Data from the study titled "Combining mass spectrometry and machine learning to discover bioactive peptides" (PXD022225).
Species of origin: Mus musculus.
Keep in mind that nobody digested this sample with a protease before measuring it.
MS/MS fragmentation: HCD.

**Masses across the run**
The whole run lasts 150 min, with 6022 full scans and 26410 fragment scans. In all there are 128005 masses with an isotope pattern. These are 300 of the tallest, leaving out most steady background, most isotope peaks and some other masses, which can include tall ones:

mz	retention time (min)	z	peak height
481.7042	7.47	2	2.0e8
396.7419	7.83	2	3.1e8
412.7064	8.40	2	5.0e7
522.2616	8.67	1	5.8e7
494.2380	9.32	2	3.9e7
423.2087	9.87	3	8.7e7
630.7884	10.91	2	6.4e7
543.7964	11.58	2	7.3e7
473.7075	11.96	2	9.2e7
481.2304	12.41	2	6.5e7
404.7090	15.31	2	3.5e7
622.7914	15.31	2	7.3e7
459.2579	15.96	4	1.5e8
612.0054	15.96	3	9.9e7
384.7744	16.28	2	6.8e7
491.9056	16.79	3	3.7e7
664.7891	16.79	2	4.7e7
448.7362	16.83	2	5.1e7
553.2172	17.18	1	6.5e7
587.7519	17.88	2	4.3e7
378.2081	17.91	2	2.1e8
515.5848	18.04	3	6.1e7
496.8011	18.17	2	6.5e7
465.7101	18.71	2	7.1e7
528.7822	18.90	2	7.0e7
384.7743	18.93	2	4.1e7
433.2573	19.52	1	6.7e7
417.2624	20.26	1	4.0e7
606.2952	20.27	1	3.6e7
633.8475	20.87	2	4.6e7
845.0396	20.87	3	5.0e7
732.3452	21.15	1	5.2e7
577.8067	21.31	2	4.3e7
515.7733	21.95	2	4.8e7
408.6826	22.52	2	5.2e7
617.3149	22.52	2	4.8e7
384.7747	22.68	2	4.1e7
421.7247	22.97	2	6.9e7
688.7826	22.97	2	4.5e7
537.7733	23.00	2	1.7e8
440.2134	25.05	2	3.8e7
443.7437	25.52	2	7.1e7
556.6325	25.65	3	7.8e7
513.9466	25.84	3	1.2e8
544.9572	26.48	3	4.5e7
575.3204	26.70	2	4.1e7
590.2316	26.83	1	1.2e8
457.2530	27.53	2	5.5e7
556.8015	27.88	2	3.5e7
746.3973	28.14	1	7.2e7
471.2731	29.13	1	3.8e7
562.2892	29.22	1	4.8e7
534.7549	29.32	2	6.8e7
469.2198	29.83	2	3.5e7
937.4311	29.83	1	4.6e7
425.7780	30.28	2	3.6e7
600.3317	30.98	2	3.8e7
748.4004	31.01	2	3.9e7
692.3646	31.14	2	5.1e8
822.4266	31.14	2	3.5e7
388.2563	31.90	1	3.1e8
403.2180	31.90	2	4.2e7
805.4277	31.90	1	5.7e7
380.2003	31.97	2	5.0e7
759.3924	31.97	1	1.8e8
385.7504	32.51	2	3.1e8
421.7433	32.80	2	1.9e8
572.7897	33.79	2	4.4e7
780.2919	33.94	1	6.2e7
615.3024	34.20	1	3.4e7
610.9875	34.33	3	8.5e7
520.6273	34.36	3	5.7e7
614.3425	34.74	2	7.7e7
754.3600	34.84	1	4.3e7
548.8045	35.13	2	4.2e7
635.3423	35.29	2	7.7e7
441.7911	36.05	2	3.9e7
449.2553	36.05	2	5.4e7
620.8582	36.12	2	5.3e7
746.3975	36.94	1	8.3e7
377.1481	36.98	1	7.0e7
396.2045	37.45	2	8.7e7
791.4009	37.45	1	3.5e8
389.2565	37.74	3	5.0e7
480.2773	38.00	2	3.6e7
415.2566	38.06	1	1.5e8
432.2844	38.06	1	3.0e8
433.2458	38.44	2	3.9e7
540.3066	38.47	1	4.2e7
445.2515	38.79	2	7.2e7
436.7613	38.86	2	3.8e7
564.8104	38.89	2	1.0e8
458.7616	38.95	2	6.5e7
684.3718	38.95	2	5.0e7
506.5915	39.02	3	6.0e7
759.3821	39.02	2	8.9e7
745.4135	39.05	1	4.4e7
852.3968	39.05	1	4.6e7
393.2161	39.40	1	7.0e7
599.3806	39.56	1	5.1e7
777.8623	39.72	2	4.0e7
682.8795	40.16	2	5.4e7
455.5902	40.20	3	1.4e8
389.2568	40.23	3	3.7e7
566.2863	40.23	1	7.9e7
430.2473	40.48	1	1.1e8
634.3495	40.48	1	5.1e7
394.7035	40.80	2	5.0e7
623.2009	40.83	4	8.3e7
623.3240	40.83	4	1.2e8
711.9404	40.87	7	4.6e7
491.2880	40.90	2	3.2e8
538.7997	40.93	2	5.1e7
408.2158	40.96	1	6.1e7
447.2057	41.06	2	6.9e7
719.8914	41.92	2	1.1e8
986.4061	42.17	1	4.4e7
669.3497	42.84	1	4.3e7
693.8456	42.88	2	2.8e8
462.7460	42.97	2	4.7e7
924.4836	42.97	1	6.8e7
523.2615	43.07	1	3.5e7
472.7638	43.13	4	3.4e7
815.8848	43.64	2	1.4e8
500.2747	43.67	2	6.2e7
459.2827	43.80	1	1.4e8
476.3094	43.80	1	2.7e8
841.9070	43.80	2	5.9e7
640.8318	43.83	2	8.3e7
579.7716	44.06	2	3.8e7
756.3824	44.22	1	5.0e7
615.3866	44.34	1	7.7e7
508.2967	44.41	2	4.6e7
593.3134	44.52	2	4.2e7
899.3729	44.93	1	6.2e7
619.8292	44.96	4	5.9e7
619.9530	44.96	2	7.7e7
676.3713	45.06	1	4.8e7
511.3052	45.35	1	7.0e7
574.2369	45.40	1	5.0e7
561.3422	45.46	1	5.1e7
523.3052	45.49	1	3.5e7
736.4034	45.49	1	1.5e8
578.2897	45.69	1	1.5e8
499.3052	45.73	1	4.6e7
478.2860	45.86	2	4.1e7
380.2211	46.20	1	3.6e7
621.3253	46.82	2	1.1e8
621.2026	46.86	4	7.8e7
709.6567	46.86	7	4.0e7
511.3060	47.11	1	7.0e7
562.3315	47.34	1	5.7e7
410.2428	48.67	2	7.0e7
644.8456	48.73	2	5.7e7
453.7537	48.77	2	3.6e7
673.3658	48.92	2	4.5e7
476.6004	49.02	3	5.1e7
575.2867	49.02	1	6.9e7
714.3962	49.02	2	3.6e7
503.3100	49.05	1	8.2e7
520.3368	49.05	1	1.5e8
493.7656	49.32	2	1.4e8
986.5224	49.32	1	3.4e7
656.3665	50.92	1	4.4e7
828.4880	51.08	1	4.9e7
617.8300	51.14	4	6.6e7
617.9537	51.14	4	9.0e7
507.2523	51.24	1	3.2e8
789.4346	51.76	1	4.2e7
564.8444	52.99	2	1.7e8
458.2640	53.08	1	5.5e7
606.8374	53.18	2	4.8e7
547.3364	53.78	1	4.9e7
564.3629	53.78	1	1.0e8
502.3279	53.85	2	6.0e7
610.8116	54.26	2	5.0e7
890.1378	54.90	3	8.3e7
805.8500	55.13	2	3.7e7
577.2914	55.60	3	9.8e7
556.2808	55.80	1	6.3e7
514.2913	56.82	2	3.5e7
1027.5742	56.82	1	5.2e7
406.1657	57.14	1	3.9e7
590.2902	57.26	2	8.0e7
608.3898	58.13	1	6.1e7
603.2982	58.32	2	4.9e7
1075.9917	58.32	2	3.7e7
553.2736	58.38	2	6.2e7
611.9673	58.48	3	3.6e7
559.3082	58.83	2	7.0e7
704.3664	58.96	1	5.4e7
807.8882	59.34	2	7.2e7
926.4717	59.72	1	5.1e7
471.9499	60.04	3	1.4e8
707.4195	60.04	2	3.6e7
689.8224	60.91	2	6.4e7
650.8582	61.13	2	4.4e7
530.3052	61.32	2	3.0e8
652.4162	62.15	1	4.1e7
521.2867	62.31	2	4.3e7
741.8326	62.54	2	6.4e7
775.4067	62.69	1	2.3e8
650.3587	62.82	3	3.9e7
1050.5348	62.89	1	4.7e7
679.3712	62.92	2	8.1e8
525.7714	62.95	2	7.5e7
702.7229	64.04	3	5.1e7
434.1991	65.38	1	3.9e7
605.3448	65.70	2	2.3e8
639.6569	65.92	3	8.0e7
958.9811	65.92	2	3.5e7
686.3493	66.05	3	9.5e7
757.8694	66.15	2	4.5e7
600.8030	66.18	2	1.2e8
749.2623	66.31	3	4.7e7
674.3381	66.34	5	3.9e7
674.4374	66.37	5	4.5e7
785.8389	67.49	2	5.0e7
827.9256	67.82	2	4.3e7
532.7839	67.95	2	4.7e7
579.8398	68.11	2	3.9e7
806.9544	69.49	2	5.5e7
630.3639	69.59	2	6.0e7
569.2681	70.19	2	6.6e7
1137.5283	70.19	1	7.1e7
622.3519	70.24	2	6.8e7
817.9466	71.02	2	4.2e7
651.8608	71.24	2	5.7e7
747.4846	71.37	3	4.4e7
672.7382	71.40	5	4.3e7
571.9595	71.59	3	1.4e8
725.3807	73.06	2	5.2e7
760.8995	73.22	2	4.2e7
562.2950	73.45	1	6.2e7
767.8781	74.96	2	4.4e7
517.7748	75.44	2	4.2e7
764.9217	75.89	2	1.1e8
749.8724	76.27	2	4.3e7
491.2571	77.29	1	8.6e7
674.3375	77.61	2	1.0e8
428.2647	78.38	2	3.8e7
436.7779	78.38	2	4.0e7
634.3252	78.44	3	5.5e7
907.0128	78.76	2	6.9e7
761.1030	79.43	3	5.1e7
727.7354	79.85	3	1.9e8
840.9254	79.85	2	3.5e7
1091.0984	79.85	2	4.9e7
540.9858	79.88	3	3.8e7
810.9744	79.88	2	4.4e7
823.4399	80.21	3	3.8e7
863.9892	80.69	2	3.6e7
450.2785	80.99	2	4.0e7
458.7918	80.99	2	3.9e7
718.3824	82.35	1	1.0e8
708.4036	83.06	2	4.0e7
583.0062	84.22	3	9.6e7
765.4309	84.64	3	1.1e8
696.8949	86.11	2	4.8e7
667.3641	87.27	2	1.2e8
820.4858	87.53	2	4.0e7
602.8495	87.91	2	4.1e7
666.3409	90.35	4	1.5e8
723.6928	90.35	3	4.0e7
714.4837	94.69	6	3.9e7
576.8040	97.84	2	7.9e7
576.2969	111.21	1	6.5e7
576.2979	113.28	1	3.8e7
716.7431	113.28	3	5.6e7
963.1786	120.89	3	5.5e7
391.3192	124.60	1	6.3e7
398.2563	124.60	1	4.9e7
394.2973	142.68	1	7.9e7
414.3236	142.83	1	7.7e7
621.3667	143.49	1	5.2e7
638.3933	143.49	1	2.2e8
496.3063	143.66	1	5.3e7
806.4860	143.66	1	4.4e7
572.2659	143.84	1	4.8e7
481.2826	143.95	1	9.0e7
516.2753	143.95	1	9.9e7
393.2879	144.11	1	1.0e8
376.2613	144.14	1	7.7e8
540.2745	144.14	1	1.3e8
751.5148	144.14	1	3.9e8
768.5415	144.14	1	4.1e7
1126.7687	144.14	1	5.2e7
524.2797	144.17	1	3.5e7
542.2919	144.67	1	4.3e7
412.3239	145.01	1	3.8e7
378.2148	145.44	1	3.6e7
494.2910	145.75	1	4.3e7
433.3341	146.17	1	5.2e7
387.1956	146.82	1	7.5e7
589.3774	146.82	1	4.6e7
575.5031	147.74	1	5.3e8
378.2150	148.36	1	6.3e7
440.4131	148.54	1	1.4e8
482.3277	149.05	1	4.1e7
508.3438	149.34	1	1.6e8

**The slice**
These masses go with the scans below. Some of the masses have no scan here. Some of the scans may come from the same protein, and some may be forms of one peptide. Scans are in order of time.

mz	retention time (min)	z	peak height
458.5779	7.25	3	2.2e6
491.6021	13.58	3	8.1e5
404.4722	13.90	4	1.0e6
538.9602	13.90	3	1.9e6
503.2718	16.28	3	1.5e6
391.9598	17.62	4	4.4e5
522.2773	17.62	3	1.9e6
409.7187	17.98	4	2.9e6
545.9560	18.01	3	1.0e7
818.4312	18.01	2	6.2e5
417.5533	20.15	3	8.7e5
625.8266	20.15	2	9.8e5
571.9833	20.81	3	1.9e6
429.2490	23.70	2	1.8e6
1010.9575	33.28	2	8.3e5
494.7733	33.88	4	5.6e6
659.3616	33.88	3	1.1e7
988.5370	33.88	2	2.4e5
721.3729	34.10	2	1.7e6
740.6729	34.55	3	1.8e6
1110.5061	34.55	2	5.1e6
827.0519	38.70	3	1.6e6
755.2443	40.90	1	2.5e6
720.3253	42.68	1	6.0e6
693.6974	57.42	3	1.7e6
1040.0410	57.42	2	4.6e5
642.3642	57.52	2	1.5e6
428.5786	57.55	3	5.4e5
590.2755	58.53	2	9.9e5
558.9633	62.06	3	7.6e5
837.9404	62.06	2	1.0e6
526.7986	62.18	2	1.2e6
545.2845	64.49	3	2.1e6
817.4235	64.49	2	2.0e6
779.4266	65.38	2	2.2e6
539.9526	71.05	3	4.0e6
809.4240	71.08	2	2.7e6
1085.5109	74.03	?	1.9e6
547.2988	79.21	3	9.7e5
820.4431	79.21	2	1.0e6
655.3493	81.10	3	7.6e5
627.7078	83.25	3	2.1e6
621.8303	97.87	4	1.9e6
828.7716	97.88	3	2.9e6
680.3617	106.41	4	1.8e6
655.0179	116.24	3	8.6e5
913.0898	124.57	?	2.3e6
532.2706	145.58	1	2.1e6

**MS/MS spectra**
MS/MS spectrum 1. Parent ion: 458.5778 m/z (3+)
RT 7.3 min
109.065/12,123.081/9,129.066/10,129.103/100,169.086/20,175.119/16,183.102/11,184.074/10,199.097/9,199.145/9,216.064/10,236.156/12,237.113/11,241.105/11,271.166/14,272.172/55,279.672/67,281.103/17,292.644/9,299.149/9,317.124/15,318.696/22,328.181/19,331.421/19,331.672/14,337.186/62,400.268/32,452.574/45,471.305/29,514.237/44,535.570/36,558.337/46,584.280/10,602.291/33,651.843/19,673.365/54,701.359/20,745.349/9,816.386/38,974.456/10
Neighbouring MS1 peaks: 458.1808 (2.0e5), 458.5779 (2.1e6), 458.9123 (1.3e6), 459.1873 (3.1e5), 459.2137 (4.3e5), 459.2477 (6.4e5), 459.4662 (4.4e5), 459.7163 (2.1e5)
Peptide: AGTRESVDSAKPR 0.99
Protein: Vasopressin-neurophysin 2-copeptin (Avp, P35455)
Identified fragments:
279.67 → y5++
337.19 → y6++
272.17 → y2+
673.37 → y6+
558.34 → y5+
452.57 → precursor-H2O+++
816.39 → b8+
602.29 → b6+
400.27 → y3+
471.31 → y4+
701.36 → b7+
651.84 → y12++
328.18 → y6-H2O++
175.12 → y1+
236.16 → y4++
974.46 → b10+
129.07 → b2+
584.28 → b6-H2O+
292.64 → b6-H2O++

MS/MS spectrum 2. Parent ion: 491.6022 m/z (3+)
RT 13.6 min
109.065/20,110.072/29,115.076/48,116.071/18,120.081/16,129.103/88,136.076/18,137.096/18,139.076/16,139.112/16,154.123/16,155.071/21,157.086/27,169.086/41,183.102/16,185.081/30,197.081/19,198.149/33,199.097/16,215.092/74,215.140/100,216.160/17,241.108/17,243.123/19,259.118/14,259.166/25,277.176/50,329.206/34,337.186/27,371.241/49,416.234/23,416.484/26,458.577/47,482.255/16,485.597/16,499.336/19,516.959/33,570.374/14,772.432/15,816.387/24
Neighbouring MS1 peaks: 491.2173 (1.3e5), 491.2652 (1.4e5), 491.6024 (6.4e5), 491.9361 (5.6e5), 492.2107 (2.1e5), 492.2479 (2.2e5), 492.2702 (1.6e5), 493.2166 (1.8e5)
Relative to scan 1, the neutral mass is about 99.07 Da heavier. The peaks in common include scan 1's b8+. Shifted by that mass, divided by the ion's charge: that scan's y2+ to 371.24 (y3+ here), y3+ to 499.34 (y4+ here), y4+ to 570.37 (y5+ here), y5++ to 329.21 (y6++ here), y6+ to 772.43 (y7+ here).
Peptide: AGTRESVDSAKPRV 0.90
Protein: Vasopressin-neurophysin 2-copeptin (Avp, P35455)
Identified fragments:
277.18 → y5-NH3++
371.24 → y3+
329.21 → y6++
816.39 → b8+
499.34 → y4+
485.60 → precursor-H2O+++
772.43 → y7+
570.37 → y5+

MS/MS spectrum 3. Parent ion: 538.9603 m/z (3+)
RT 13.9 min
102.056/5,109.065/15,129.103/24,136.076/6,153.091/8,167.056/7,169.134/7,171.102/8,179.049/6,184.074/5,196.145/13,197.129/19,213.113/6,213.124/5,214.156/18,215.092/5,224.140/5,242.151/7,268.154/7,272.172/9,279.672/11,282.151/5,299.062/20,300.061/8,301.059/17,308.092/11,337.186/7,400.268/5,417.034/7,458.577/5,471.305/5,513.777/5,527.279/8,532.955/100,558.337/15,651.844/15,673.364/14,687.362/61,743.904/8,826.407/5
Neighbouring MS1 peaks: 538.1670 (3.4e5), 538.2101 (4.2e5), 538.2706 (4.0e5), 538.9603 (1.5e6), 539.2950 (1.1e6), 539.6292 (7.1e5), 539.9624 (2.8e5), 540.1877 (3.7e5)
Relative to scan 1, this peptide measures about 241.15 Da heavier. The peaks in common include scan 1's y2+, y3+, y4+, y5+, y5++, y6+, y6++ and y12++.
Peptide: QLAGTRESVDSAKPR 0.99
Protein: Vasopressin-neurophysin 2-copeptin (Avp, P35455)
Identified fragments:
532.96 → precursor-H2O+++
687.36 → y13++
214.16 → a2+
558.34 → y5+
651.84 → y12++
673.36 → y6+
279.67 → y5++
272.17 → y2+
743.90 → y14++
242.15 → b2+
337.19 → y6++
224.14 → b2-H2O+
471.31 → y4+
400.27 → y3+
102.06 → imm(E)
826.41 → b8-NH3+
458.58 → y13+++

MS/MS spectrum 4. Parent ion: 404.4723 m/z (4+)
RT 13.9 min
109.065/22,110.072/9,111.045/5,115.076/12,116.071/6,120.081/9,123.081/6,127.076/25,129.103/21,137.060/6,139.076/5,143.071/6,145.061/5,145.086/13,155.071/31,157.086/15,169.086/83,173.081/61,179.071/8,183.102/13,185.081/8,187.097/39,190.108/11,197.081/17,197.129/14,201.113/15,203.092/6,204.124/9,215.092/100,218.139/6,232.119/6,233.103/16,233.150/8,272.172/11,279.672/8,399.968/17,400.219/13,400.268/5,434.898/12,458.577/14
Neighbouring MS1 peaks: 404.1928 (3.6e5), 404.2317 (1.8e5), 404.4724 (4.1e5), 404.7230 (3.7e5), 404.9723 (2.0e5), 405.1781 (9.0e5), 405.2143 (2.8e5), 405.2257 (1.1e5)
Same neutral mass as scan 3, at another charge and at about the same time. Shared peaks include scan 3's y2+, y3+, y5++ and y13+++.
Peptide: QLAGTRESVDSAKPR 0.90
Protein: Vasopressin-neurophysin 2-copeptin (Avp, P35455)
Identified fragments:
399.97 → precursor-H2O++++
458.58 → y13+++
400.22 → precursor-H2O++++ iso1
434.90 → y12+++
272.17 → y2+
279.67 → y5++
400.27 → y3+

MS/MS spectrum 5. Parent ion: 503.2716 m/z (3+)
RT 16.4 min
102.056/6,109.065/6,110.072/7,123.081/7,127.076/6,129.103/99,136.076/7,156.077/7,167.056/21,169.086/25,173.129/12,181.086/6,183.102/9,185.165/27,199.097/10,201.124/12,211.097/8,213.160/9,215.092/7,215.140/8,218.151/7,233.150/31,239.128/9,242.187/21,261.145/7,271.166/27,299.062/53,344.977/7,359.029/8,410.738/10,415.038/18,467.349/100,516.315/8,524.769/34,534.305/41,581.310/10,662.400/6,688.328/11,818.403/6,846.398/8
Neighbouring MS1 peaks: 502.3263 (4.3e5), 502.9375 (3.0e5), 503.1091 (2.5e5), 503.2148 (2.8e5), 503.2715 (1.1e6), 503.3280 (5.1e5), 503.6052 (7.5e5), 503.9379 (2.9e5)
Peptide: TRESVDSAKPRVY 0.90
Protein: Vasopressin-neurophysin 2-copeptin (Avp, P35455)
Identified fragments:
534.31 → y4+
688.33 → b6+
410.74 → y7++
846.40 → b8+
136.08 → imm(Y)
102.06 → imm(E)
662.40 → y5+
818.40 → a8+

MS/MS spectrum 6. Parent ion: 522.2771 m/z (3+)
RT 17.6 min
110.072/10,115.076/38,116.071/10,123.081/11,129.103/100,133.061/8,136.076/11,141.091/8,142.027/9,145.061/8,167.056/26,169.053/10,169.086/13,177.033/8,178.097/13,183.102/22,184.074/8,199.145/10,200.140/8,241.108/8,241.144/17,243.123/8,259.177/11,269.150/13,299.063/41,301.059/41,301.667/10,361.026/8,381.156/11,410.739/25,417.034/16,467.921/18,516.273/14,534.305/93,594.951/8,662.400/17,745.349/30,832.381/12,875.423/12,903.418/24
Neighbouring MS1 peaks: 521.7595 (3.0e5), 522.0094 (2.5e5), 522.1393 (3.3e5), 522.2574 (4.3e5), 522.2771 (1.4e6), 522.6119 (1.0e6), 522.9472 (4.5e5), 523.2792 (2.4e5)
Compared with scan 5, the neutral mass is about 57.02 Da heavier. Recurring here: that scan's y4+, y5+ and y7++. Moved by the same mass: scan 5's b6+ to 745.35 (b7+ here), b8+ to 903.42 (b9+ here).
Peptide: GTRESVDSAKPRVY 0.90
Protein: Vasopressin-neurophysin 2-copeptin (Avp, P35455)
Identified fragments:
534.31 → y4+
745.35 → b7+
410.74 → y7++
903.42 → b9+
662.40 → y5+
516.27 → precursor-H2O+++
832.38 → b8+
875.42 → a9+
136.08 → imm(Y)

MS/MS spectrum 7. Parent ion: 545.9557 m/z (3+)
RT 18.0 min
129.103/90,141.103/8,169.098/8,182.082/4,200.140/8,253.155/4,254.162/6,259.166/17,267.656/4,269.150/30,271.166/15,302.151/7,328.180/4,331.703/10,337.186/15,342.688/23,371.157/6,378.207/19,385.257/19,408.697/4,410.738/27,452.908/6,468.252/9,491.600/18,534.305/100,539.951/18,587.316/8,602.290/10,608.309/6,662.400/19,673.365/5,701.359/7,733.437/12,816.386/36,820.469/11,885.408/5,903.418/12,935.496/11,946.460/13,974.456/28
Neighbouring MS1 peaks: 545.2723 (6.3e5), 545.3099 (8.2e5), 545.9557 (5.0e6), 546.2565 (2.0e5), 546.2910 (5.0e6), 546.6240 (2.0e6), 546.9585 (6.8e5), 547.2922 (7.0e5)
Relative to scan 6, this peptide measures about 71.04 Da heavier. The peaks in common include that scan's y4+, y5+ and y7++. Shifted by that mass: scan 6's b7+ to 816.39 (b8+ here), b8+ to 903.42 (b9+ here), b9+ to 974.46 (b10+ here).
Peptide: AGTRESVDSAKPRVY 0.99
Protein: Vasopressin-neurophysin 2-copeptin (Avp, P35455)
Identified fragments:
534.31 → y4+
816.39 → b8+
974.46 → b10+
410.74 → y7++
662.40 → y5+
539.95 → precursor-H2O+++
946.46 → a10+
903.42 → b9+
733.44 → y6+
820.47 → y7+
935.50 → y8+
331.70 → y5++
602.29 → b6+
468.25 → y8++
200.14 → int(AK)
701.36 → b7+
254.16 → int(PR)
885.41 → b9-H2O+
673.37 → a7+
182.08 → y1+
408.70 → b8++
267.66 → y4++

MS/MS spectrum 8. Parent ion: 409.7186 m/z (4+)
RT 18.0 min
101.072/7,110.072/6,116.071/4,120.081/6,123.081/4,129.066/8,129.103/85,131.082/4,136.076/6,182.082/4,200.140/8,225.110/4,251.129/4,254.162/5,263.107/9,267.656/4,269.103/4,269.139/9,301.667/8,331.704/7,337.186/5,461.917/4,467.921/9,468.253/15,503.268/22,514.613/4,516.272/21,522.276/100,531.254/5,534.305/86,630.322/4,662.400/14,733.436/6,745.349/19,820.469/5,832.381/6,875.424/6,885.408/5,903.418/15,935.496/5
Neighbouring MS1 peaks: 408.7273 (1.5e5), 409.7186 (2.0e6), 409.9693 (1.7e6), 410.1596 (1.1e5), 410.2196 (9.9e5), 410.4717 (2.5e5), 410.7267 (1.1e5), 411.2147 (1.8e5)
Same neutral mass as scan 7, in a different charge state and at about the same time. Shared peaks include scan 7's y4+, y4++, y5+, y5++, y6+, y7+, y8+ and y8++.
Peptide: AGTRESVDSAKPRVY 0.99
Protein: Vasopressin-neurophysin 2-copeptin (Avp, P35455)
Identified fragments:
522.28 → y14+++
534.31 → y4+
503.27 → y13+++
468.25 → y8++
903.42 → b9+
662.40 → y5+
129.07 → b2+
200.14 → int(AK)
101.07 → a2+
331.70 → y5++
136.08 → imm(Y)
733.44 → y6+
875.42 → a9+
254.16 → int(PR)
820.47 → y7+
885.41 → b9-H2O+
935.50 → y8+
267.66 → y4++
182.08 → y1+

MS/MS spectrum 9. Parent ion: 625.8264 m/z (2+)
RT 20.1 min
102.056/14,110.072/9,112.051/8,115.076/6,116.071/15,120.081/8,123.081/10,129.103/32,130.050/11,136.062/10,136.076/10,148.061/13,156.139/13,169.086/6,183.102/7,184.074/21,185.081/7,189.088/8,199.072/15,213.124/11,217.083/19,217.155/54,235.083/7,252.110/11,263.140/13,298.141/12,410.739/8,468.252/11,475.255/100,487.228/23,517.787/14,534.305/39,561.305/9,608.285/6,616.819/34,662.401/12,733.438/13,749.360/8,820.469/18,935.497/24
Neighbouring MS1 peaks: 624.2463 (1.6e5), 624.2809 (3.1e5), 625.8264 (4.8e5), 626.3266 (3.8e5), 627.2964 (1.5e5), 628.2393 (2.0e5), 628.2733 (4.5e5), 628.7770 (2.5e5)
Compared with scan 5, this peptide measures about 257.15 Da lighter. Shared peaks include that scan's y4+, y5+ and y7++.
Peptide: ESVDSAKPRVY 0.99
Protein: Vasopressin-neurophysin 2-copeptin (Avp, P35455)
Identified fragments:
534.31 → y4+
616.82 → precursor-H2O++
935.50 → y8+
217.08 → b2+
820.47 → y7+
199.07 → b2-H2O+
517.79 → y9++
102.06 → a1+
733.44 → y6+
263.14 → y2-H2O+
662.40 → y5+
298.14 → b3-H2O+
468.25 → y8++
136.08 → imm(Y)
561.31 → y10++
410.74 → y7++
189.09 → a2+

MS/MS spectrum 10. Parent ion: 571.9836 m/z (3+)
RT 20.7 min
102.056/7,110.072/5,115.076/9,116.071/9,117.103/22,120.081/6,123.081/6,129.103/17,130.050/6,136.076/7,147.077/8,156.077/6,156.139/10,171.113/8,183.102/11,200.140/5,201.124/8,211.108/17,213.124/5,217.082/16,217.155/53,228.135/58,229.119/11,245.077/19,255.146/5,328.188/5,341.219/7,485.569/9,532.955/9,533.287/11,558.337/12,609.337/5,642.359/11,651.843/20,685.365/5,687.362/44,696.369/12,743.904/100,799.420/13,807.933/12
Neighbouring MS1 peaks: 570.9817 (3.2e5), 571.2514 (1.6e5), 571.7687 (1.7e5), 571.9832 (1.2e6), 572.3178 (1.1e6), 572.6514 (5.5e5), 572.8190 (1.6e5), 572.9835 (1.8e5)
Compared with scan 3, the neutral mass is about 99.07 Da heavier. Recurring here: that scan's y5+, y12++, y13++ and y14++. Moved by the same mass: that scan's b2+ to 341.22 (b3+ here).
Peptide: VQLAGTRESVDSAKPR 0.90
Protein: Vasopressin-neurophysin 2-copeptin (Avp, P35455)
Identified fragments:
743.90 → y14++
228.14 → b2+
687.36 → y13++
651.84 → y12++
211.11 → b2-NH3+
217.08 → int(ES)
799.42 → y15-NH3++
558.34 → y5+
807.93 → y15++
341.22 → b3+
102.06 → imm(E)
255.15 → y2-NH3+
200.14 → a2+

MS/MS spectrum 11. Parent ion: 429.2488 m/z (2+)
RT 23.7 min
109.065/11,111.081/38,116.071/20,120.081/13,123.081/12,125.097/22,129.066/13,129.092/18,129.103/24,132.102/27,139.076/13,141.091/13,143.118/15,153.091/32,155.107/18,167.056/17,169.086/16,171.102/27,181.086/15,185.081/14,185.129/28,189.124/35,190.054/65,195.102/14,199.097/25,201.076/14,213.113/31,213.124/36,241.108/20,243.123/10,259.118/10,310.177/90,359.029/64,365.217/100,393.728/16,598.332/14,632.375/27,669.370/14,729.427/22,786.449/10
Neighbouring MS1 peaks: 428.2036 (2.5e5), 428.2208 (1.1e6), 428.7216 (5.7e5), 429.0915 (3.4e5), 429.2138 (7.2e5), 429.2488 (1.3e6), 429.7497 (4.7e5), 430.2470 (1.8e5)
Peptide: AGPSRTVGL 0.99
Protein: Glycerol-3-phosphate dehydrogenase, mitochondrial (Gpd2, Q64521)
Identified fragments:
365.22 → y7++
189.12 → y2+
132.10 → y1+
632.38 → y6+
729.43 → y7+
393.73 → y8++
598.33 → int(PSRTVG)
669.37 → b7+
129.07 → b2+
786.45 → y8+

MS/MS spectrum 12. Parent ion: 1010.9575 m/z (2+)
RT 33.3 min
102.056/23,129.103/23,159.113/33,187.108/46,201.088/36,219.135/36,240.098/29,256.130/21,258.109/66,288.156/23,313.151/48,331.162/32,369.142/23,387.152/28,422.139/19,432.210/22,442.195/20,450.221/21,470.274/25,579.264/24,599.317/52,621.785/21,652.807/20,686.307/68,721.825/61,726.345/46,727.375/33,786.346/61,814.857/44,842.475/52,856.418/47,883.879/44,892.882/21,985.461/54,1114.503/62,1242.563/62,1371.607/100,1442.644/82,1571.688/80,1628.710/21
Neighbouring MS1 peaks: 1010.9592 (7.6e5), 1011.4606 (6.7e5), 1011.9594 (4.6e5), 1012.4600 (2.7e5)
Peptide: ARELEQEEEQEAEGSSVT 0.99
Protein: Calcitonin gene-related peptide 1 (Calca, Q99JA0)
Identified fragments:
1371.61 → b11+
1442.64 → b12+
1571.69 → b13+
686.31 → b11++
258.11 → int(EQ)
1242.56 → b10+
1114.50 → b9+
786.35 → b13++
721.83 → b12++
985.46 → b8+
599.32 → b5+
856.42 → b7+
187.11 → int(SV)
814.86 → b14++
201.09 → int(EA)
219.14 → y2+
727.38 → b6+
159.11 → int(SV-CO)
331.16 → int(GSSV)
240.10 → int(EQ-H2O)
387.15 → int(EQE)
470.27 → b4+
579.26 → y6+
288.16 → y3-H2O+
369.14 → int(EQE-H2O)
102.06 → y1-H2O+
432.21 → y5-H2O+
1628.71 → b14+
450.22 → y5+
892.88 → b16-H2O++
621.79 → b10++

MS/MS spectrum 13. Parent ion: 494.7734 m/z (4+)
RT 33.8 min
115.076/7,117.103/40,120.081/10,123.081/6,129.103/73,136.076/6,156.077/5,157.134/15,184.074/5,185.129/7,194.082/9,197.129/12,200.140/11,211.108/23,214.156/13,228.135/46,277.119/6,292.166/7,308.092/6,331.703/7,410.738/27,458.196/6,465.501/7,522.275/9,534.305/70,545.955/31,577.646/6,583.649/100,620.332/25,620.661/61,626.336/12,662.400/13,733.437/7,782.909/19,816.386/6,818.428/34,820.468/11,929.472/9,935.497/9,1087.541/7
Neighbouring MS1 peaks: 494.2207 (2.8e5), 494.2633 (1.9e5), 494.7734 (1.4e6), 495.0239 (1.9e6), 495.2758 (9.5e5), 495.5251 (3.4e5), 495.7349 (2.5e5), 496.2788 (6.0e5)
Compared with scan 10, this peptide measures about 262.14 Da heavier. Shared peaks include scan 10's b2+. Shifted by that mass, divided by the ion's charge: that scan's y5+ to 820.47 (y7+ here), y12++ to 782.91 (y14++ here), y13++ to 818.43 (y15++ here).
Peptide: VQLAGTRESVDSAKPRVY 0.99
Protein: Vasopressin-neurophysin 2-copeptin (Avp, P35455)
Identified fragments:
583.65 → y16+++
534.31 → y4+
228.14 → b2+
818.43 → y15++
545.96 → y15+++
410.74 → y7++
211.11 → b2-NH3+
782.91 → y14++
157.13 → int(LA-CO)
662.40 → y5+
626.34 → y17+++
200.14 → a2+
820.47 → y7+
522.28 → y14+++
935.50 → y8+
331.70 → y5++
733.44 → y6+
185.13 → int(LA)
136.08 → imm(Y)

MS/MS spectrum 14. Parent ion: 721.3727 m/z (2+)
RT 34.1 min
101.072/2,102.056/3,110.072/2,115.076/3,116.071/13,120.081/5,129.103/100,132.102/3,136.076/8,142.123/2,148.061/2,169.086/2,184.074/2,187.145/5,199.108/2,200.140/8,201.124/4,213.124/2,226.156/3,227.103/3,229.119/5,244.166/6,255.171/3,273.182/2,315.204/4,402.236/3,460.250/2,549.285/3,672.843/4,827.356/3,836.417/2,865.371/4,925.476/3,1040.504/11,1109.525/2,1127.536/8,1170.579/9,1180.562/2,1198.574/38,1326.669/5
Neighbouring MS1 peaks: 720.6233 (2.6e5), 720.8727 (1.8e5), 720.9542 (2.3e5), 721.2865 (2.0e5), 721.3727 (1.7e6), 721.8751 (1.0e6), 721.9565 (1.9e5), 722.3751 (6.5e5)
Peptide: (-17.03)-QLAGTRESVDSAKP 0.90
Protein: Vasopressin-neurophysin 2-copeptin (Avp, P35455)
Identified fragments:
1198.57 → b12+
116.07 → y1+
1040.50 → b10+
1170.58 → a12+
1127.54 → b11+
244.17 → y2+
1326.67 → b13+
315.20 → y3+
102.06 → imm(E)
226.16 → y2-H2O+
925.48 → b9+
402.24 → y4+
1109.53 → b11-H2O+
1180.56 → b12-H2O+
101.07 → imm(Q)

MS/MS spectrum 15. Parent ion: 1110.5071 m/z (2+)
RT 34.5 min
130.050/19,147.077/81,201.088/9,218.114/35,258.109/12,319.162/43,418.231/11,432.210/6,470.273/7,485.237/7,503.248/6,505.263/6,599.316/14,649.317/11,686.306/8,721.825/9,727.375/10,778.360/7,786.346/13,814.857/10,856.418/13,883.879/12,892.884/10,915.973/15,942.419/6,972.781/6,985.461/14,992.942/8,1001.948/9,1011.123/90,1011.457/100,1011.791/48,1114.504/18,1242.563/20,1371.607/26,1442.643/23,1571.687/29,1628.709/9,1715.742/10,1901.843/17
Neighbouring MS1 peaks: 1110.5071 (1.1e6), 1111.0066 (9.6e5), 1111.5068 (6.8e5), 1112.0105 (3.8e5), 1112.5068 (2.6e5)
Against scan 12, the neutral mass is about 199.10 Da heavier. Recurring here: that scan's b11+, b11++, b12+, b12++, b13+, b13++, b14+ and b14++. Moved by the same mass: scan 12's y2+ to 418.23 (y4+ here), y5+ to 649.32 (y7+ here), y6+ to 778.36 (y8+ here).
Peptide: ARELEQEEEQEAEGSSVTAQ 0.99
Protein: Calcitonin gene-related peptide 1 (Calca, Q99JA0)
Identified fragments:
147.08 → y1+
319.16 → y3+
218.11 → y2+
1571.69 → b13+
1371.61 → b11+
1442.64 → b12+
1242.56 → b10+
130.05 → y1-NH3+
1114.50 → b9+
1901.84 → b17+
599.32 → b5+
985.46 → b8+
856.42 → b7+
786.35 → b13++
258.11 → int(EQ)
418.23 → y4+
649.32 → y7+
814.86 → b14++
727.38 → b6+
892.88 → b16-H2O++
1715.74 → b15+
721.83 → b12++
201.09 → y2-NH3+
1001.95 → b18++
1628.71 → b14+
992.94 → b18-H2O++
686.31 → b11++
470.27 → b4+
778.36 → y8+
505.26 → y5+
942.42 → b17-H2O++

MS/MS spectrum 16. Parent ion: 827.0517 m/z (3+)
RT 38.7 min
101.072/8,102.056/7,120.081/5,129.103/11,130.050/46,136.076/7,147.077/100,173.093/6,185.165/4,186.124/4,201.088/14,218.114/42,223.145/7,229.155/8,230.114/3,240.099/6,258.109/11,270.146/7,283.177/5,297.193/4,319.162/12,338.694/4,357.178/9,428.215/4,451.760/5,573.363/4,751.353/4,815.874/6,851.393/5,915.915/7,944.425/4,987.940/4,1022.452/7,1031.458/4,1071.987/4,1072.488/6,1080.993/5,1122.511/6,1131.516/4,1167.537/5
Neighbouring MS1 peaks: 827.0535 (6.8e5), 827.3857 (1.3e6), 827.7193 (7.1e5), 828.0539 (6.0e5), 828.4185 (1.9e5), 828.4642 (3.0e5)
Against scan 15, the neutral mass is about 259.13 Da heavier. Shared peaks include that scan's y1+, y2+ and y3+. Moved by the same mass, divided by the ion's charge: scan 15's b11++ to 815.87 (b13++ here), b12++ to 851.39 (b14++ here), b13++ to 915.92 (b15++ here), b14++ to 944.43 (b16++ here), b18++ to 1131.52 (b20++ here).
Peptide: MKARELEQEEEQEAEGSSVTAQ 0.90
Protein: Calcitonin gene-related peptide 1 (Calca, Q99JA0)
Identified fragments:
147.08 → y1+
130.05 → y1-NH3+
218.11 → y2+
201.09 → y2-NH3+
319.16 → y3+
258.11 → int(EQ)
101.07 → imm(Q)
102.06 → imm(E)
915.92 → b15++
1022.45 → b18-H2O++
173.09 → int(TA)
815.87 → b13++
240.10 → int(EQ-H2O)
1072.49 → b19-NH3++
1122.51 → b20-H2O++
851.39 → b14++
1080.99 → b19++
1031.46 → b18++
944.43 → b16++
751.35 → b12++
987.94 → b17++
1071.99 → b19-H2O++
1131.52 → b20++
230.11 → int(EQ-CO)

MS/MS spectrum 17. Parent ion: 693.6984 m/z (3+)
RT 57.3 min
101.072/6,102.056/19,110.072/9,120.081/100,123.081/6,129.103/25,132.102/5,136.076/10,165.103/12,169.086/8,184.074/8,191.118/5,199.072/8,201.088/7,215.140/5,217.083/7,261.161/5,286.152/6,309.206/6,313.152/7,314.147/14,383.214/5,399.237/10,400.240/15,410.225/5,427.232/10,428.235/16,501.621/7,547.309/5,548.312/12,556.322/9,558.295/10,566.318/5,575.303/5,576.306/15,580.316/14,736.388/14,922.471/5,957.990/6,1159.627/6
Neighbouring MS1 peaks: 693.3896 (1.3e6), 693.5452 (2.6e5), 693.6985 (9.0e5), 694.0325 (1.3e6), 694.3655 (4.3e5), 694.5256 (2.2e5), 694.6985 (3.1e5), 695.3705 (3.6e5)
Peptide: RSGGVVKDNFVPTNVGSEAF-(-0.98) 0.90
Protein: Calcitonin gene-related peptide 1 (Calca, Q99JA0)
Identified fragments:
120.08 → imm(F)
102.06 → imm(E)
736.39 → b14++
580.32 → b11++
165.10 → y1+
556.32 → b6+
313.15 → int(PTN)
957.99 → b19++
1159.63 → b11+
922.47 → b18++

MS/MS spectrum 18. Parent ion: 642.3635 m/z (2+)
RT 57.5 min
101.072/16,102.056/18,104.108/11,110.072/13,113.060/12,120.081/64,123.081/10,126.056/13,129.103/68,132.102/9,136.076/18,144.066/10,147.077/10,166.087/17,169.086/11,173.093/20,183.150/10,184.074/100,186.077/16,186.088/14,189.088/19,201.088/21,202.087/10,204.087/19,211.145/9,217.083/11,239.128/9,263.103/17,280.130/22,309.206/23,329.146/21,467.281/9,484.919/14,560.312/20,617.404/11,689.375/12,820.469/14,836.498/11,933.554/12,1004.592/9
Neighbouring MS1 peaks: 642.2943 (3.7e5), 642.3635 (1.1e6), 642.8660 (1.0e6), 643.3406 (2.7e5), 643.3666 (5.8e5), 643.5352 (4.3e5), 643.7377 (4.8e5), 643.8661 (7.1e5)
Peptide: AEQIKHILANF 0.99
Protein: Translationally-controlled tumor protein (Tpt1, P63028)
Identified fragments:
120.08 → imm(F)
280.13 → y2+
201.09 → b2+
329.15 → b3+
560.31 → y5-NH3+
173.09 → a2+
102.06 → imm(E)
166.09 → y1+
263.10 → y2-NH3+
101.07 → imm(Q)
820.47 → b7+
110.07 → imm(H)
689.38 → b6-H2O+
933.55 → b8+
1004.59 → b9+
467.28 → b8++

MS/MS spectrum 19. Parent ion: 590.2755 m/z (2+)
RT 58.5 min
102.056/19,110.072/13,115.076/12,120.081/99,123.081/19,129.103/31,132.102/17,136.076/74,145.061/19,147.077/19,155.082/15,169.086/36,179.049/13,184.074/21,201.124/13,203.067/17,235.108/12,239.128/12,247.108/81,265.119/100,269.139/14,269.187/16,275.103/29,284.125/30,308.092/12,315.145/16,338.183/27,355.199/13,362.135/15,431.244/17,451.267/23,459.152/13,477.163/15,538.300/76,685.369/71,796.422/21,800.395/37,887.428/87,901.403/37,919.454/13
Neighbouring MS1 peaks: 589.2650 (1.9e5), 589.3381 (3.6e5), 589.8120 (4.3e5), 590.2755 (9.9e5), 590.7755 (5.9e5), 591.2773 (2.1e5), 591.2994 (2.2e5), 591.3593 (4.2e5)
Peptide: EYSDFSIRY 0.99
Protein: Acylphosphatase-2 (Acyp2, P56375)
Identified fragments:
265.12 → a2+
120.08 → imm(F)
887.43 → y7+
538.30 → y4+
136.08 → imm(Y)
685.37 → y5+
800.40 → y6+
275.10 → b2-H2O+
338.18 → y2+
451.27 → y3+
102.06 → a1+
203.07 → int(SD)
362.14 → b3-H2O+
477.16 → b4-H2O+
201.12 → int(SI)
235.11 → int(FS)

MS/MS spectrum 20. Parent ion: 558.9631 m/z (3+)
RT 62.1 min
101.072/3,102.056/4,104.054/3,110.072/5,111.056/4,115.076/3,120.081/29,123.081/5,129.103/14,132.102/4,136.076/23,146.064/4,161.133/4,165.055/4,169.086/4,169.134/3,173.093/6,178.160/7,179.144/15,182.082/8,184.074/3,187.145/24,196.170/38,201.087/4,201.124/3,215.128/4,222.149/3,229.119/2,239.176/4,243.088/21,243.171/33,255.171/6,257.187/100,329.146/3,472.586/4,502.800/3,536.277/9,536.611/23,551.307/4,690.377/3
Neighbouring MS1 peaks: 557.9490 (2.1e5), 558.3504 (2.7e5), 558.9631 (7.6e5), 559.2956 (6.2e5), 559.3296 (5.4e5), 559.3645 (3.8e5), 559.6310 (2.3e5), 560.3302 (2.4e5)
Peptide: AEQIKHILANFNNY 0.90
Protein: Translationally-controlled tumor protein (Tpt1, P63028)
Identified fragments:
120.08 → imm(F)
136.08 → imm(Y)
182.08 → y1+
173.09 → a2+
110.07 → imm(H)
201.09 → b2+
102.06 → imm(E)
551.31 → b10-NH3++
101.07 → imm(Q)
329.15 → b3+
690.38 → b12++
502.80 → b9++

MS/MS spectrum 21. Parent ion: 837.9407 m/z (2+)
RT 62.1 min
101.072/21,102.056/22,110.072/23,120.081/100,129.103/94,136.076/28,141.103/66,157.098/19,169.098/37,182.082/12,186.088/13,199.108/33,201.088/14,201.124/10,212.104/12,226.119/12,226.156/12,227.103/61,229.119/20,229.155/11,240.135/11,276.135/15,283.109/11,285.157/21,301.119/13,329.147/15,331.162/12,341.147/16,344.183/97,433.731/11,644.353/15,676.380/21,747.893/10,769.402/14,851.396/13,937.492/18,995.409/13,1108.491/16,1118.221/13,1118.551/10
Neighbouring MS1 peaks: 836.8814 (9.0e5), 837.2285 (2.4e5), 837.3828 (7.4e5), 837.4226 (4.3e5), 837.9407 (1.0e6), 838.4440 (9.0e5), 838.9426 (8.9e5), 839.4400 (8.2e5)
The same neutral mass as scan 20, at another charge and at about the same time. The peaks in common include scan 20's b2+, b3+ and y1+.
Peptide: AEQIKHILANFNNY 0.60
Protein: Translationally-controlled tumor protein (Tpt1, P63028), if the peptide is right
Identified fragments:
120.08 → imm(F)
136.08 → imm(Y)
110.07 → imm(H)
102.06 → imm(E)
101.07 → imm(Q)
329.15 → b3+
201.09 → b2+
182.08 → y1+

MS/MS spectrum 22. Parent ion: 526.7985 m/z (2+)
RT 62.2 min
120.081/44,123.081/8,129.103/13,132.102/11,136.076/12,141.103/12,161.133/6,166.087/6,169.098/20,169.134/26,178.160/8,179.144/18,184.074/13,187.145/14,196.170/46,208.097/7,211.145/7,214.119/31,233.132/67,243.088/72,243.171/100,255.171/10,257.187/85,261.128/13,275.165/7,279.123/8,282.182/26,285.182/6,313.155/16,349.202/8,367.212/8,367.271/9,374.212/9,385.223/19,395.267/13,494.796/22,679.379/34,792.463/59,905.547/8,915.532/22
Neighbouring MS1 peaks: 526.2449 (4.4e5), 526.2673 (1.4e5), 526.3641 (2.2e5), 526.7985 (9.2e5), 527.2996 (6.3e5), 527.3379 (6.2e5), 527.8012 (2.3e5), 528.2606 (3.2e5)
Peptide: M(+15.99)IIYRDLI 0.99
Protein: Translationally-controlled tumor protein (Tpt1, P63028)
Identified fragments:
233.13 → a2+
792.46 → y6+
679.38 → y5+
494.80 → precursor-CH4SO++
385.22 → int(RDL)
261.13 → b2+
136.08 → imm(Y)
132.10 → y1+
374.21 → b3+
905.55 → y7+

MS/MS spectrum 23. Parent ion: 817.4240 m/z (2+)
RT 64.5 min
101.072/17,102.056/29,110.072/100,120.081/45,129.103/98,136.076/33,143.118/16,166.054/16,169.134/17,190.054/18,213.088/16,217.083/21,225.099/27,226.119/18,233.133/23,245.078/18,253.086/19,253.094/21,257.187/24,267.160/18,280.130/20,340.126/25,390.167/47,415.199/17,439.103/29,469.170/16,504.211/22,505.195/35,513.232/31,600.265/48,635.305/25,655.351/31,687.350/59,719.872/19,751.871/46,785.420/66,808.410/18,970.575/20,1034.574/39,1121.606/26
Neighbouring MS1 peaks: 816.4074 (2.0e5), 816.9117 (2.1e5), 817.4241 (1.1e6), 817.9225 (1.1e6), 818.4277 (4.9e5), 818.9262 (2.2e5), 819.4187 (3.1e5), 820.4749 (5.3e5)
Peptide: M(+15.99)IIYRDLISHDEL 0.90
Protein: Translationally-controlled tumor protein (Tpt1, P63028)
Identified fragments:
110.07 → imm(H)
785.42 → precursor-CH4SO++
687.35 → b11++
600.27 → y5+
751.87 → b12++
1034.57 → b8+
136.08 → imm(Y)
513.23 → y4+
102.06 → imm(E)
1121.61 → b9+
340.13 → int(SHD)
233.13 → a2+
970.58 → b8-CH4SO+
808.41 → b6+
469.17 → int(SHDE)

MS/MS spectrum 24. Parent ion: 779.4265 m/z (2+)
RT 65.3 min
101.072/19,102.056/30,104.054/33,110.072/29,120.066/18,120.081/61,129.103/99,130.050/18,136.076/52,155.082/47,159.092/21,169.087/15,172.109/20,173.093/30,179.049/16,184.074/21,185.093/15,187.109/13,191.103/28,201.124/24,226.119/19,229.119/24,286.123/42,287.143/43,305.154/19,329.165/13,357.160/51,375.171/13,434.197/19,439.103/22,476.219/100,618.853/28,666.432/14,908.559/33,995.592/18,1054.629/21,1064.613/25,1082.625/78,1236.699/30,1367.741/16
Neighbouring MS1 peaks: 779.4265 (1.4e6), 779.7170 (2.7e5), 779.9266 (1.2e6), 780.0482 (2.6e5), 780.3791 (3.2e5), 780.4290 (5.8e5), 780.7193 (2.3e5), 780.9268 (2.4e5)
Peptide: VPLRSILESSPGMAT 0.99
Protein: Calcitonin gene-related peptide 1 (Calca, Q99JA0)
Identified fragments:
476.22 → y5+
1082.63 → b10+
357.16 → int(PGMA)
286.12 → int(PGM)
908.56 → b8+
104.05 → imm(M)
173.09 → y2-H2O+
102.06 → y1-H2O+
1236.70 → b12+
191.10 → y2+
618.85 → b12++
1064.61 → b10-H2O+
1054.63 → a10+
995.59 → b9+
120.07 → y1+
1367.74 → b13+
666.43 → b6+

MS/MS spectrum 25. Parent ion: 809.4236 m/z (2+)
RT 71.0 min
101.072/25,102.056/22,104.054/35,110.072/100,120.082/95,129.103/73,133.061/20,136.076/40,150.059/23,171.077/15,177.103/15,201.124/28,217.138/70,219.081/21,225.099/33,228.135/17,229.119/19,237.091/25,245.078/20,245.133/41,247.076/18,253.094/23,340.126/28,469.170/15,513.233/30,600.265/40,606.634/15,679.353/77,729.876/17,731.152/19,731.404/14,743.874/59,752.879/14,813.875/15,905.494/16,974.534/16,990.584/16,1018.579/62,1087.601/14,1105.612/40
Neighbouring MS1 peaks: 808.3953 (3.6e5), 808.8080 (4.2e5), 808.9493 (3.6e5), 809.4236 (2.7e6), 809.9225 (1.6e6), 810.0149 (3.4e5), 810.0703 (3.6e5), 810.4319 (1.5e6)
Relative to scan 23, this peptide measures about 16.00 Da lighter. Shared peaks include that scan's y4+ and y5+. Shifted by that mass, divided by the ion's charge: that scan's b8+ to 1018.58, b9+ to 1105.61, b11++ to 679.35, b12++ to 743.87.
Peptide: MIIYRDLISHDEL 0.99
Protein: Translationally-controlled tumor protein (Tpt1, P63028)
Identified fragments:
110.07 → imm(H)
679.35 → b11++
217.14 → a2+
1018.58 → b8+
743.87 → b12++
245.13 → b2+
1105.61 → b9+
136.08 → imm(Y)
600.27 → y5+
104.05 → imm(M)
225.10 → int(SH)
513.23 → y4+
201.12 → int(IS)
340.13 → int(SHD)
253.09 → int(HD)
102.06 → imm(E)
245.08 → int(DE)
229.12 → int(DL)
905.49 → b7+
990.58 → a8+
469.17 → int(SHDE)
1087.60 → b9-H2O+

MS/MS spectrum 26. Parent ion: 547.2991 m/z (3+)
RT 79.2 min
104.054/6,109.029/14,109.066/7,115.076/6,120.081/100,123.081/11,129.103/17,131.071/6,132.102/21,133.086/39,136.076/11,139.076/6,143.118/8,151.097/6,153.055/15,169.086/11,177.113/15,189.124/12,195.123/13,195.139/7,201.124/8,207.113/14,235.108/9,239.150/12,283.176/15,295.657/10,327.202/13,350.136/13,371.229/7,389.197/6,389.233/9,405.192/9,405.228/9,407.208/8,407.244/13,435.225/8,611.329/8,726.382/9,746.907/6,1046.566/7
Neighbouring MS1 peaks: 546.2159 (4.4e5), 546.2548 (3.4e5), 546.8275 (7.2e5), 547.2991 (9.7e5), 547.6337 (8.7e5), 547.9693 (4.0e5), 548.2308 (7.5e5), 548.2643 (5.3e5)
Peptide: FSDIYKIREIADGL 0.90
Protein: Translationally-controlled tumor protein (Tpt1, P63028)
Identified fragments:
120.08 → imm(F)
132.10 → y1+
207.11 → a2+
350.14 → b3+
189.12 → y2+
136.08 → imm(Y)
726.38 → b12++
235.11 → b2+
746.91 → y13++

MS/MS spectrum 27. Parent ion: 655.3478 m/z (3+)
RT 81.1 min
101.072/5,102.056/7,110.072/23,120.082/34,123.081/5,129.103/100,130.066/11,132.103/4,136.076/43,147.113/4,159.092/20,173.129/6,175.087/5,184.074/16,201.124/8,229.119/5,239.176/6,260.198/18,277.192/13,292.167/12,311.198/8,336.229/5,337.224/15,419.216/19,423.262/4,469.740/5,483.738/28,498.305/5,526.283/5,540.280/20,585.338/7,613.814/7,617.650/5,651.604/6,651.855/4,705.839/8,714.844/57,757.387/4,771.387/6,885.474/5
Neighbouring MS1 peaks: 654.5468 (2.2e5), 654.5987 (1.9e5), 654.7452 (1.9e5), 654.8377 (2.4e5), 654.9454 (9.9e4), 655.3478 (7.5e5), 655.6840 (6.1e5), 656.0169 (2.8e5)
Peptide: RDLISHDELFSDIYKI 0.99
Protein: Translationally-controlled tumor protein (Tpt1, P63028)
Identified fragments:
714.84 → b12++
136.08 → imm(Y)
120.08 → imm(F)
483.74 → b8++
110.07 → imm(H)
540.28 → b9++
419.22 → b7++
260.20 → y2+
292.17 → int(YK)
201.12 → int(IS)
705.84 → b12-H2O++
613.81 → b10++
102.06 → imm(E)
585.34 → b5+
771.39 → b13++
173.13 → int(IS-CO)
498.31 → b4+
885.47 → y7+
229.12 → int(DL)
423.26 → y3+
132.10 → y1+

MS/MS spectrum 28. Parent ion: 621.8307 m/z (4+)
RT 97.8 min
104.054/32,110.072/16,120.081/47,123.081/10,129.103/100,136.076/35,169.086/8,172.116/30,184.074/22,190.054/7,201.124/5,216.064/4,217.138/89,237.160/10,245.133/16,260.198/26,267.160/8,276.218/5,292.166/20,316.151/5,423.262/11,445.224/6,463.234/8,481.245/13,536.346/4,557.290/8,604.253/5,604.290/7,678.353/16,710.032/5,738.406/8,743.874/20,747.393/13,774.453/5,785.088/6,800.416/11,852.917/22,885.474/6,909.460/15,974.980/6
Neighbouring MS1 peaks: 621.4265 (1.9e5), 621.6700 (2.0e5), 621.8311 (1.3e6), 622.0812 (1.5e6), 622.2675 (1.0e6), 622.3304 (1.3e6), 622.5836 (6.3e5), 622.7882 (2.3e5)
Compared with scan 27, the neutral mass is about 520.27 Da heavier. Recurring here: scan 27's y2+, y3+ and y7+. Shifted by that mass, divided by the ion's charge: scan 27's b8++ to 743.87 (b12++ here), b9++ to 800.42 (b13++ here), b12++ to 974.98 (b16++ here).
Peptide: MIIYRDLISHDELFSDIYKI 0.90
Protein: Translationally-controlled tumor protein (Tpt1, P63028)
Identified fragments:
217.14 → a2+
120.08 → imm(F)
136.08 → imm(Y)
104.05 → imm(M)
260.20 → y2+
743.87 → b12++
292.17 → int(YK)
110.07 → imm(H)
245.13 → b2+
747.39 → y18+++
423.26 → y3+
800.42 → b13++
738.41 → y6+
785.09 → y19+++
974.98 → b16++
885.47 → y7+
201.12 → int(IS)
316.15 → int(SDI)
536.35 → y4+

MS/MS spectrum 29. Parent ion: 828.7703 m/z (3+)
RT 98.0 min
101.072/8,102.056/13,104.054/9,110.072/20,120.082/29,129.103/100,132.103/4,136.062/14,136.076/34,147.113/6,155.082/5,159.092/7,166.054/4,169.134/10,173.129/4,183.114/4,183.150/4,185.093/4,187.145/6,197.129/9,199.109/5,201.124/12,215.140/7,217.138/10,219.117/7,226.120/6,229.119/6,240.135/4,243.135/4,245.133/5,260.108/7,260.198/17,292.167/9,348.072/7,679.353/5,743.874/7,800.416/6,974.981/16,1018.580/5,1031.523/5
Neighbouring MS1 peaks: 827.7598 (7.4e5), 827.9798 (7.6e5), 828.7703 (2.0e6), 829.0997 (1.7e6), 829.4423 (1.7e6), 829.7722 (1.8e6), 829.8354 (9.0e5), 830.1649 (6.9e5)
Same neutral mass as scan 28, in a different charge state and at about the same time. Shared peaks include scan 28's b2+, b12++, b13++, b16++ and y2+.
Peptide: MIIYRDLISHDELFSDIYKI 0.90
Protein: Translationally-controlled tumor protein (Tpt1, P63028)
Identified fragments:
136.08 → imm(Y)
120.08 → imm(F)
110.07 → imm(H)
260.20 → y2+
974.98 → b16++
102.06 → imm(E)
217.14 → a2+
104.05 → imm(M)
743.87 → b12++
800.42 → b13++
1031.52 → b17++
245.13 → b2+
679.35 → b11++
1018.58 → b8+
132.10 → y1+

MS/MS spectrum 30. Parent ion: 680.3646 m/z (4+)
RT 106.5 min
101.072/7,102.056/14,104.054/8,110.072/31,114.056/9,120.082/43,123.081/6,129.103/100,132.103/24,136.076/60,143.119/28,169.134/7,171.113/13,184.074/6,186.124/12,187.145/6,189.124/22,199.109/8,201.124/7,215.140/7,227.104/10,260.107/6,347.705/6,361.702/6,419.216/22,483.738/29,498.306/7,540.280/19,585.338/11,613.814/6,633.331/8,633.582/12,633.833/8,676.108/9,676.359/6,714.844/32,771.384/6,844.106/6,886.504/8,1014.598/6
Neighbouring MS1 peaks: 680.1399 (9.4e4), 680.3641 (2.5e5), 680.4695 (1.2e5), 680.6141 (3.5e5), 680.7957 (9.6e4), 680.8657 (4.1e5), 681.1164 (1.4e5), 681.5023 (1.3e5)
Compared with scan 27, the neutral mass is about 754.41 Da heavier. The peaks in common include that scan's b5+, b7++, b8++, b9++, b10++, b12++, b13++ and y1+. Shifted by that mass: scan 27's y2+ to 1014.60 (y9+ here).
Peptide: RDLISHDELFSDIYKIREIADGL 0.99
Protein: Translationally-controlled tumor protein (Tpt1, P63028)
Identified fragments:
136.08 → imm(Y)
120.08 → imm(F)
714.84 → b12++
110.07 → imm(H)
483.74 → b8++
132.10 → y1+
419.22 → b7++
189.12 → y2+
540.28 → b9++
102.06 → imm(E)
171.11 → y2-H2O+
585.34 → b5+
676.11 → precursor-NH3++++
886.50 → y8+
498.31 → b4+
201.12 → int(IS)
361.70 → b6++
613.81 → b10++
844.11 → b21+++
676.36 → precursor-NH3++++ iso1
1014.60 → y9+
771.38 → b13++

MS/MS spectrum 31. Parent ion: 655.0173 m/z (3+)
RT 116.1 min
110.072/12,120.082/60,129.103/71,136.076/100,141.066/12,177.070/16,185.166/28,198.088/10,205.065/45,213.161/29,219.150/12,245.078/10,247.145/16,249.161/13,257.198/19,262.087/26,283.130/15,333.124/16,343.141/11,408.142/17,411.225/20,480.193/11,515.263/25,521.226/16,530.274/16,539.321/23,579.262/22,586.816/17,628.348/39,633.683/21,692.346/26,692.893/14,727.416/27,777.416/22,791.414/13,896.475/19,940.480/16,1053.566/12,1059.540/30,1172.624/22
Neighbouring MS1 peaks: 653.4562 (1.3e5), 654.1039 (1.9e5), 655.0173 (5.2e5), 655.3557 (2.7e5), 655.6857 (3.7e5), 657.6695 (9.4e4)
Peptide: M(+15.99)GGAFVLVLYDEIKKYT 0.99
Protein: ADP/ATP translocase 2 (Slc25a5, P51881)
Identified fragments:
136.08 → imm(Y)
120.08 → imm(F)
205.07 → b2+
628.35 → b7-CH4SO+
1059.54 → y8+
213.16 → int(VL)
185.17 → int(VL-CO)
727.42 → b8-CH4SO+
692.35 → b7+
262.09 → b3+
515.26 → b6-CH4SO+
539.32 → y4+
1172.62 → y9+
579.26 → b6+
633.68 → precursor-CH4SO+++
411.23 → y3+
257.20 → int(KK)
896.48 → y7+
586.82 → y9++
408.14 → int(YDE)
247.15 → int(FV)
177.07 → a2+
521.23 → int(LYDE)
333.12 → b4+
530.27 → y8++
283.13 → y2+
692.89 → y11++
791.41 → b8+
141.07 → b2-CH4SO+
219.15 → int(FV-CO)
480.19 → b5+
198.09 → b3-CH4SO+
245.08 → int(DE)

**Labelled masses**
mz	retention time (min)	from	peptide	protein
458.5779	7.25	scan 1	AGTRESVDSAKPR	Avp
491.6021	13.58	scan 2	AGTRESVDSAKPRV	Avp
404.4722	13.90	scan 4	QLAGTRESVDSAKPR	Avp
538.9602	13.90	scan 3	QLAGTRESVDSAKPR	Avp
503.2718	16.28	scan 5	TRESVDSAKPRVY	Avp
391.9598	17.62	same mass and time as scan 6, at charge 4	GTRESVDSAKPRVY	Avp
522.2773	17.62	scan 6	GTRESVDSAKPRVY	Avp
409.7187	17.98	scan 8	AGTRESVDSAKPRVY	Avp
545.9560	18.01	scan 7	AGTRESVDSAKPRVY	Avp
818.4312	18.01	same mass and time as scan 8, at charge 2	AGTRESVDSAKPRVY	Avp
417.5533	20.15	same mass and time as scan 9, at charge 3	ESVDSAKPRVY	Avp
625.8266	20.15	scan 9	ESVDSAKPRVY	Avp
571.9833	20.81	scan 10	VQLAGTRESVDSAKPR	Avp
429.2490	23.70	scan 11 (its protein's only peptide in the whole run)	AGPSRTVGL	Gpd2 (rests on one peptide)
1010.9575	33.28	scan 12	ARELEQEEEQEAEGSSVT	Calca
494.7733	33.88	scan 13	VQLAGTRESVDSAKPRVY	Avp
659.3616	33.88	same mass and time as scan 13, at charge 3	VQLAGTRESVDSAKPRVY	Avp
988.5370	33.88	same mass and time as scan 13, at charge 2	VQLAGTRESVDSAKPRVY	Avp
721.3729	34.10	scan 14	(-17.03)-QLAGTRESVDSAKP	Avp
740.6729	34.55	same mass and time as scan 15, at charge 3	ARELEQEEEQEAEGSSVTAQ	Calca
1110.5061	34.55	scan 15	ARELEQEEEQEAEGSSVTAQ	Calca
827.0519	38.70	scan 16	MKARELEQEEEQEAEGSSVTAQ	Calca
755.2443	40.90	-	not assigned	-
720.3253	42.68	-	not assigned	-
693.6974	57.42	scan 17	RSGGVVKDNFVPTNVGSEAF-(-0.98)	Calca
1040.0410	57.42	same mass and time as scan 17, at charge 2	RSGGVVKDNFVPTNVGSEAF-(-0.98)	Calca
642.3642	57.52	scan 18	AEQIKHILANF	Tpt1
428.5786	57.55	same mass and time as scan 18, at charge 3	AEQIKHILANF	Tpt1
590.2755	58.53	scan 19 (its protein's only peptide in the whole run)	EYSDFSIRY	Acyp2 (rests on one peptide)
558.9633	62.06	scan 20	AEQIKHILANFNNY	Tpt1
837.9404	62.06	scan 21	AEQIKHILANFNNY (uncertain)	Tpt1, if the peptide is right
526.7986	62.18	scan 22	M(+15.99)IIYRDLI	Tpt1
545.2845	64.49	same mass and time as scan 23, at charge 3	M(+15.99)IIYRDLISHDEL	Tpt1
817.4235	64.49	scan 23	M(+15.99)IIYRDLISHDEL	Tpt1
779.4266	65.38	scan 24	VPLRSILESSPGMAT	Calca
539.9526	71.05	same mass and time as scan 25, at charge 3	MIIYRDLISHDEL	Tpt1
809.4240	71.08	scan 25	MIIYRDLISHDEL	Tpt1
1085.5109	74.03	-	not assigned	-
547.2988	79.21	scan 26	FSDIYKIREIADGL	Tpt1
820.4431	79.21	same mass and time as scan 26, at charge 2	FSDIYKIREIADGL	Tpt1
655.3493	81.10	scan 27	RDLISHDELFSDIYKI	Tpt1
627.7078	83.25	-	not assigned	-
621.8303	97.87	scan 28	MIIYRDLISHDELFSDIYKI	Tpt1
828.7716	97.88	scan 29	MIIYRDLISHDELFSDIYKI	Tpt1
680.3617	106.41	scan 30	RDLISHDELFSDIYKIREIADGL	Tpt1
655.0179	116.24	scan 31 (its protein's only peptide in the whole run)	M(+15.99)GGAFVLVLYDEIKKYT	Slc25a5 (rests on one peptide)
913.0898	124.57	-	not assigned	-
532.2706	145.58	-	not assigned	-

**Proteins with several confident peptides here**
- Scans 1, 2, 3, 4, 5, 6, 7, 8, 9, 10, 13 and 14: 10 peptides of Vasopressin-neurophysin 2-copeptin (Avp, P35455). These scans cover residues 151-168 of its 168 residues.
- Scans 12, 15, 16, 17 and 24: 5 peptides of Calcitonin gene-related peptide 1 (Calca, Q99JA0). These scans cover residues 26-40, 59-80 and 100-119 of its 128 residues.
- Scans 18, 20, 22, 23, 25, 26, 27, 28, 29 and 30: 8 peptides of Translationally-controlled tumor protein (Tpt1, P63028). These scans cover residues 1-27 and 119-132 of its 172 residues. Scan 21 may belong here too.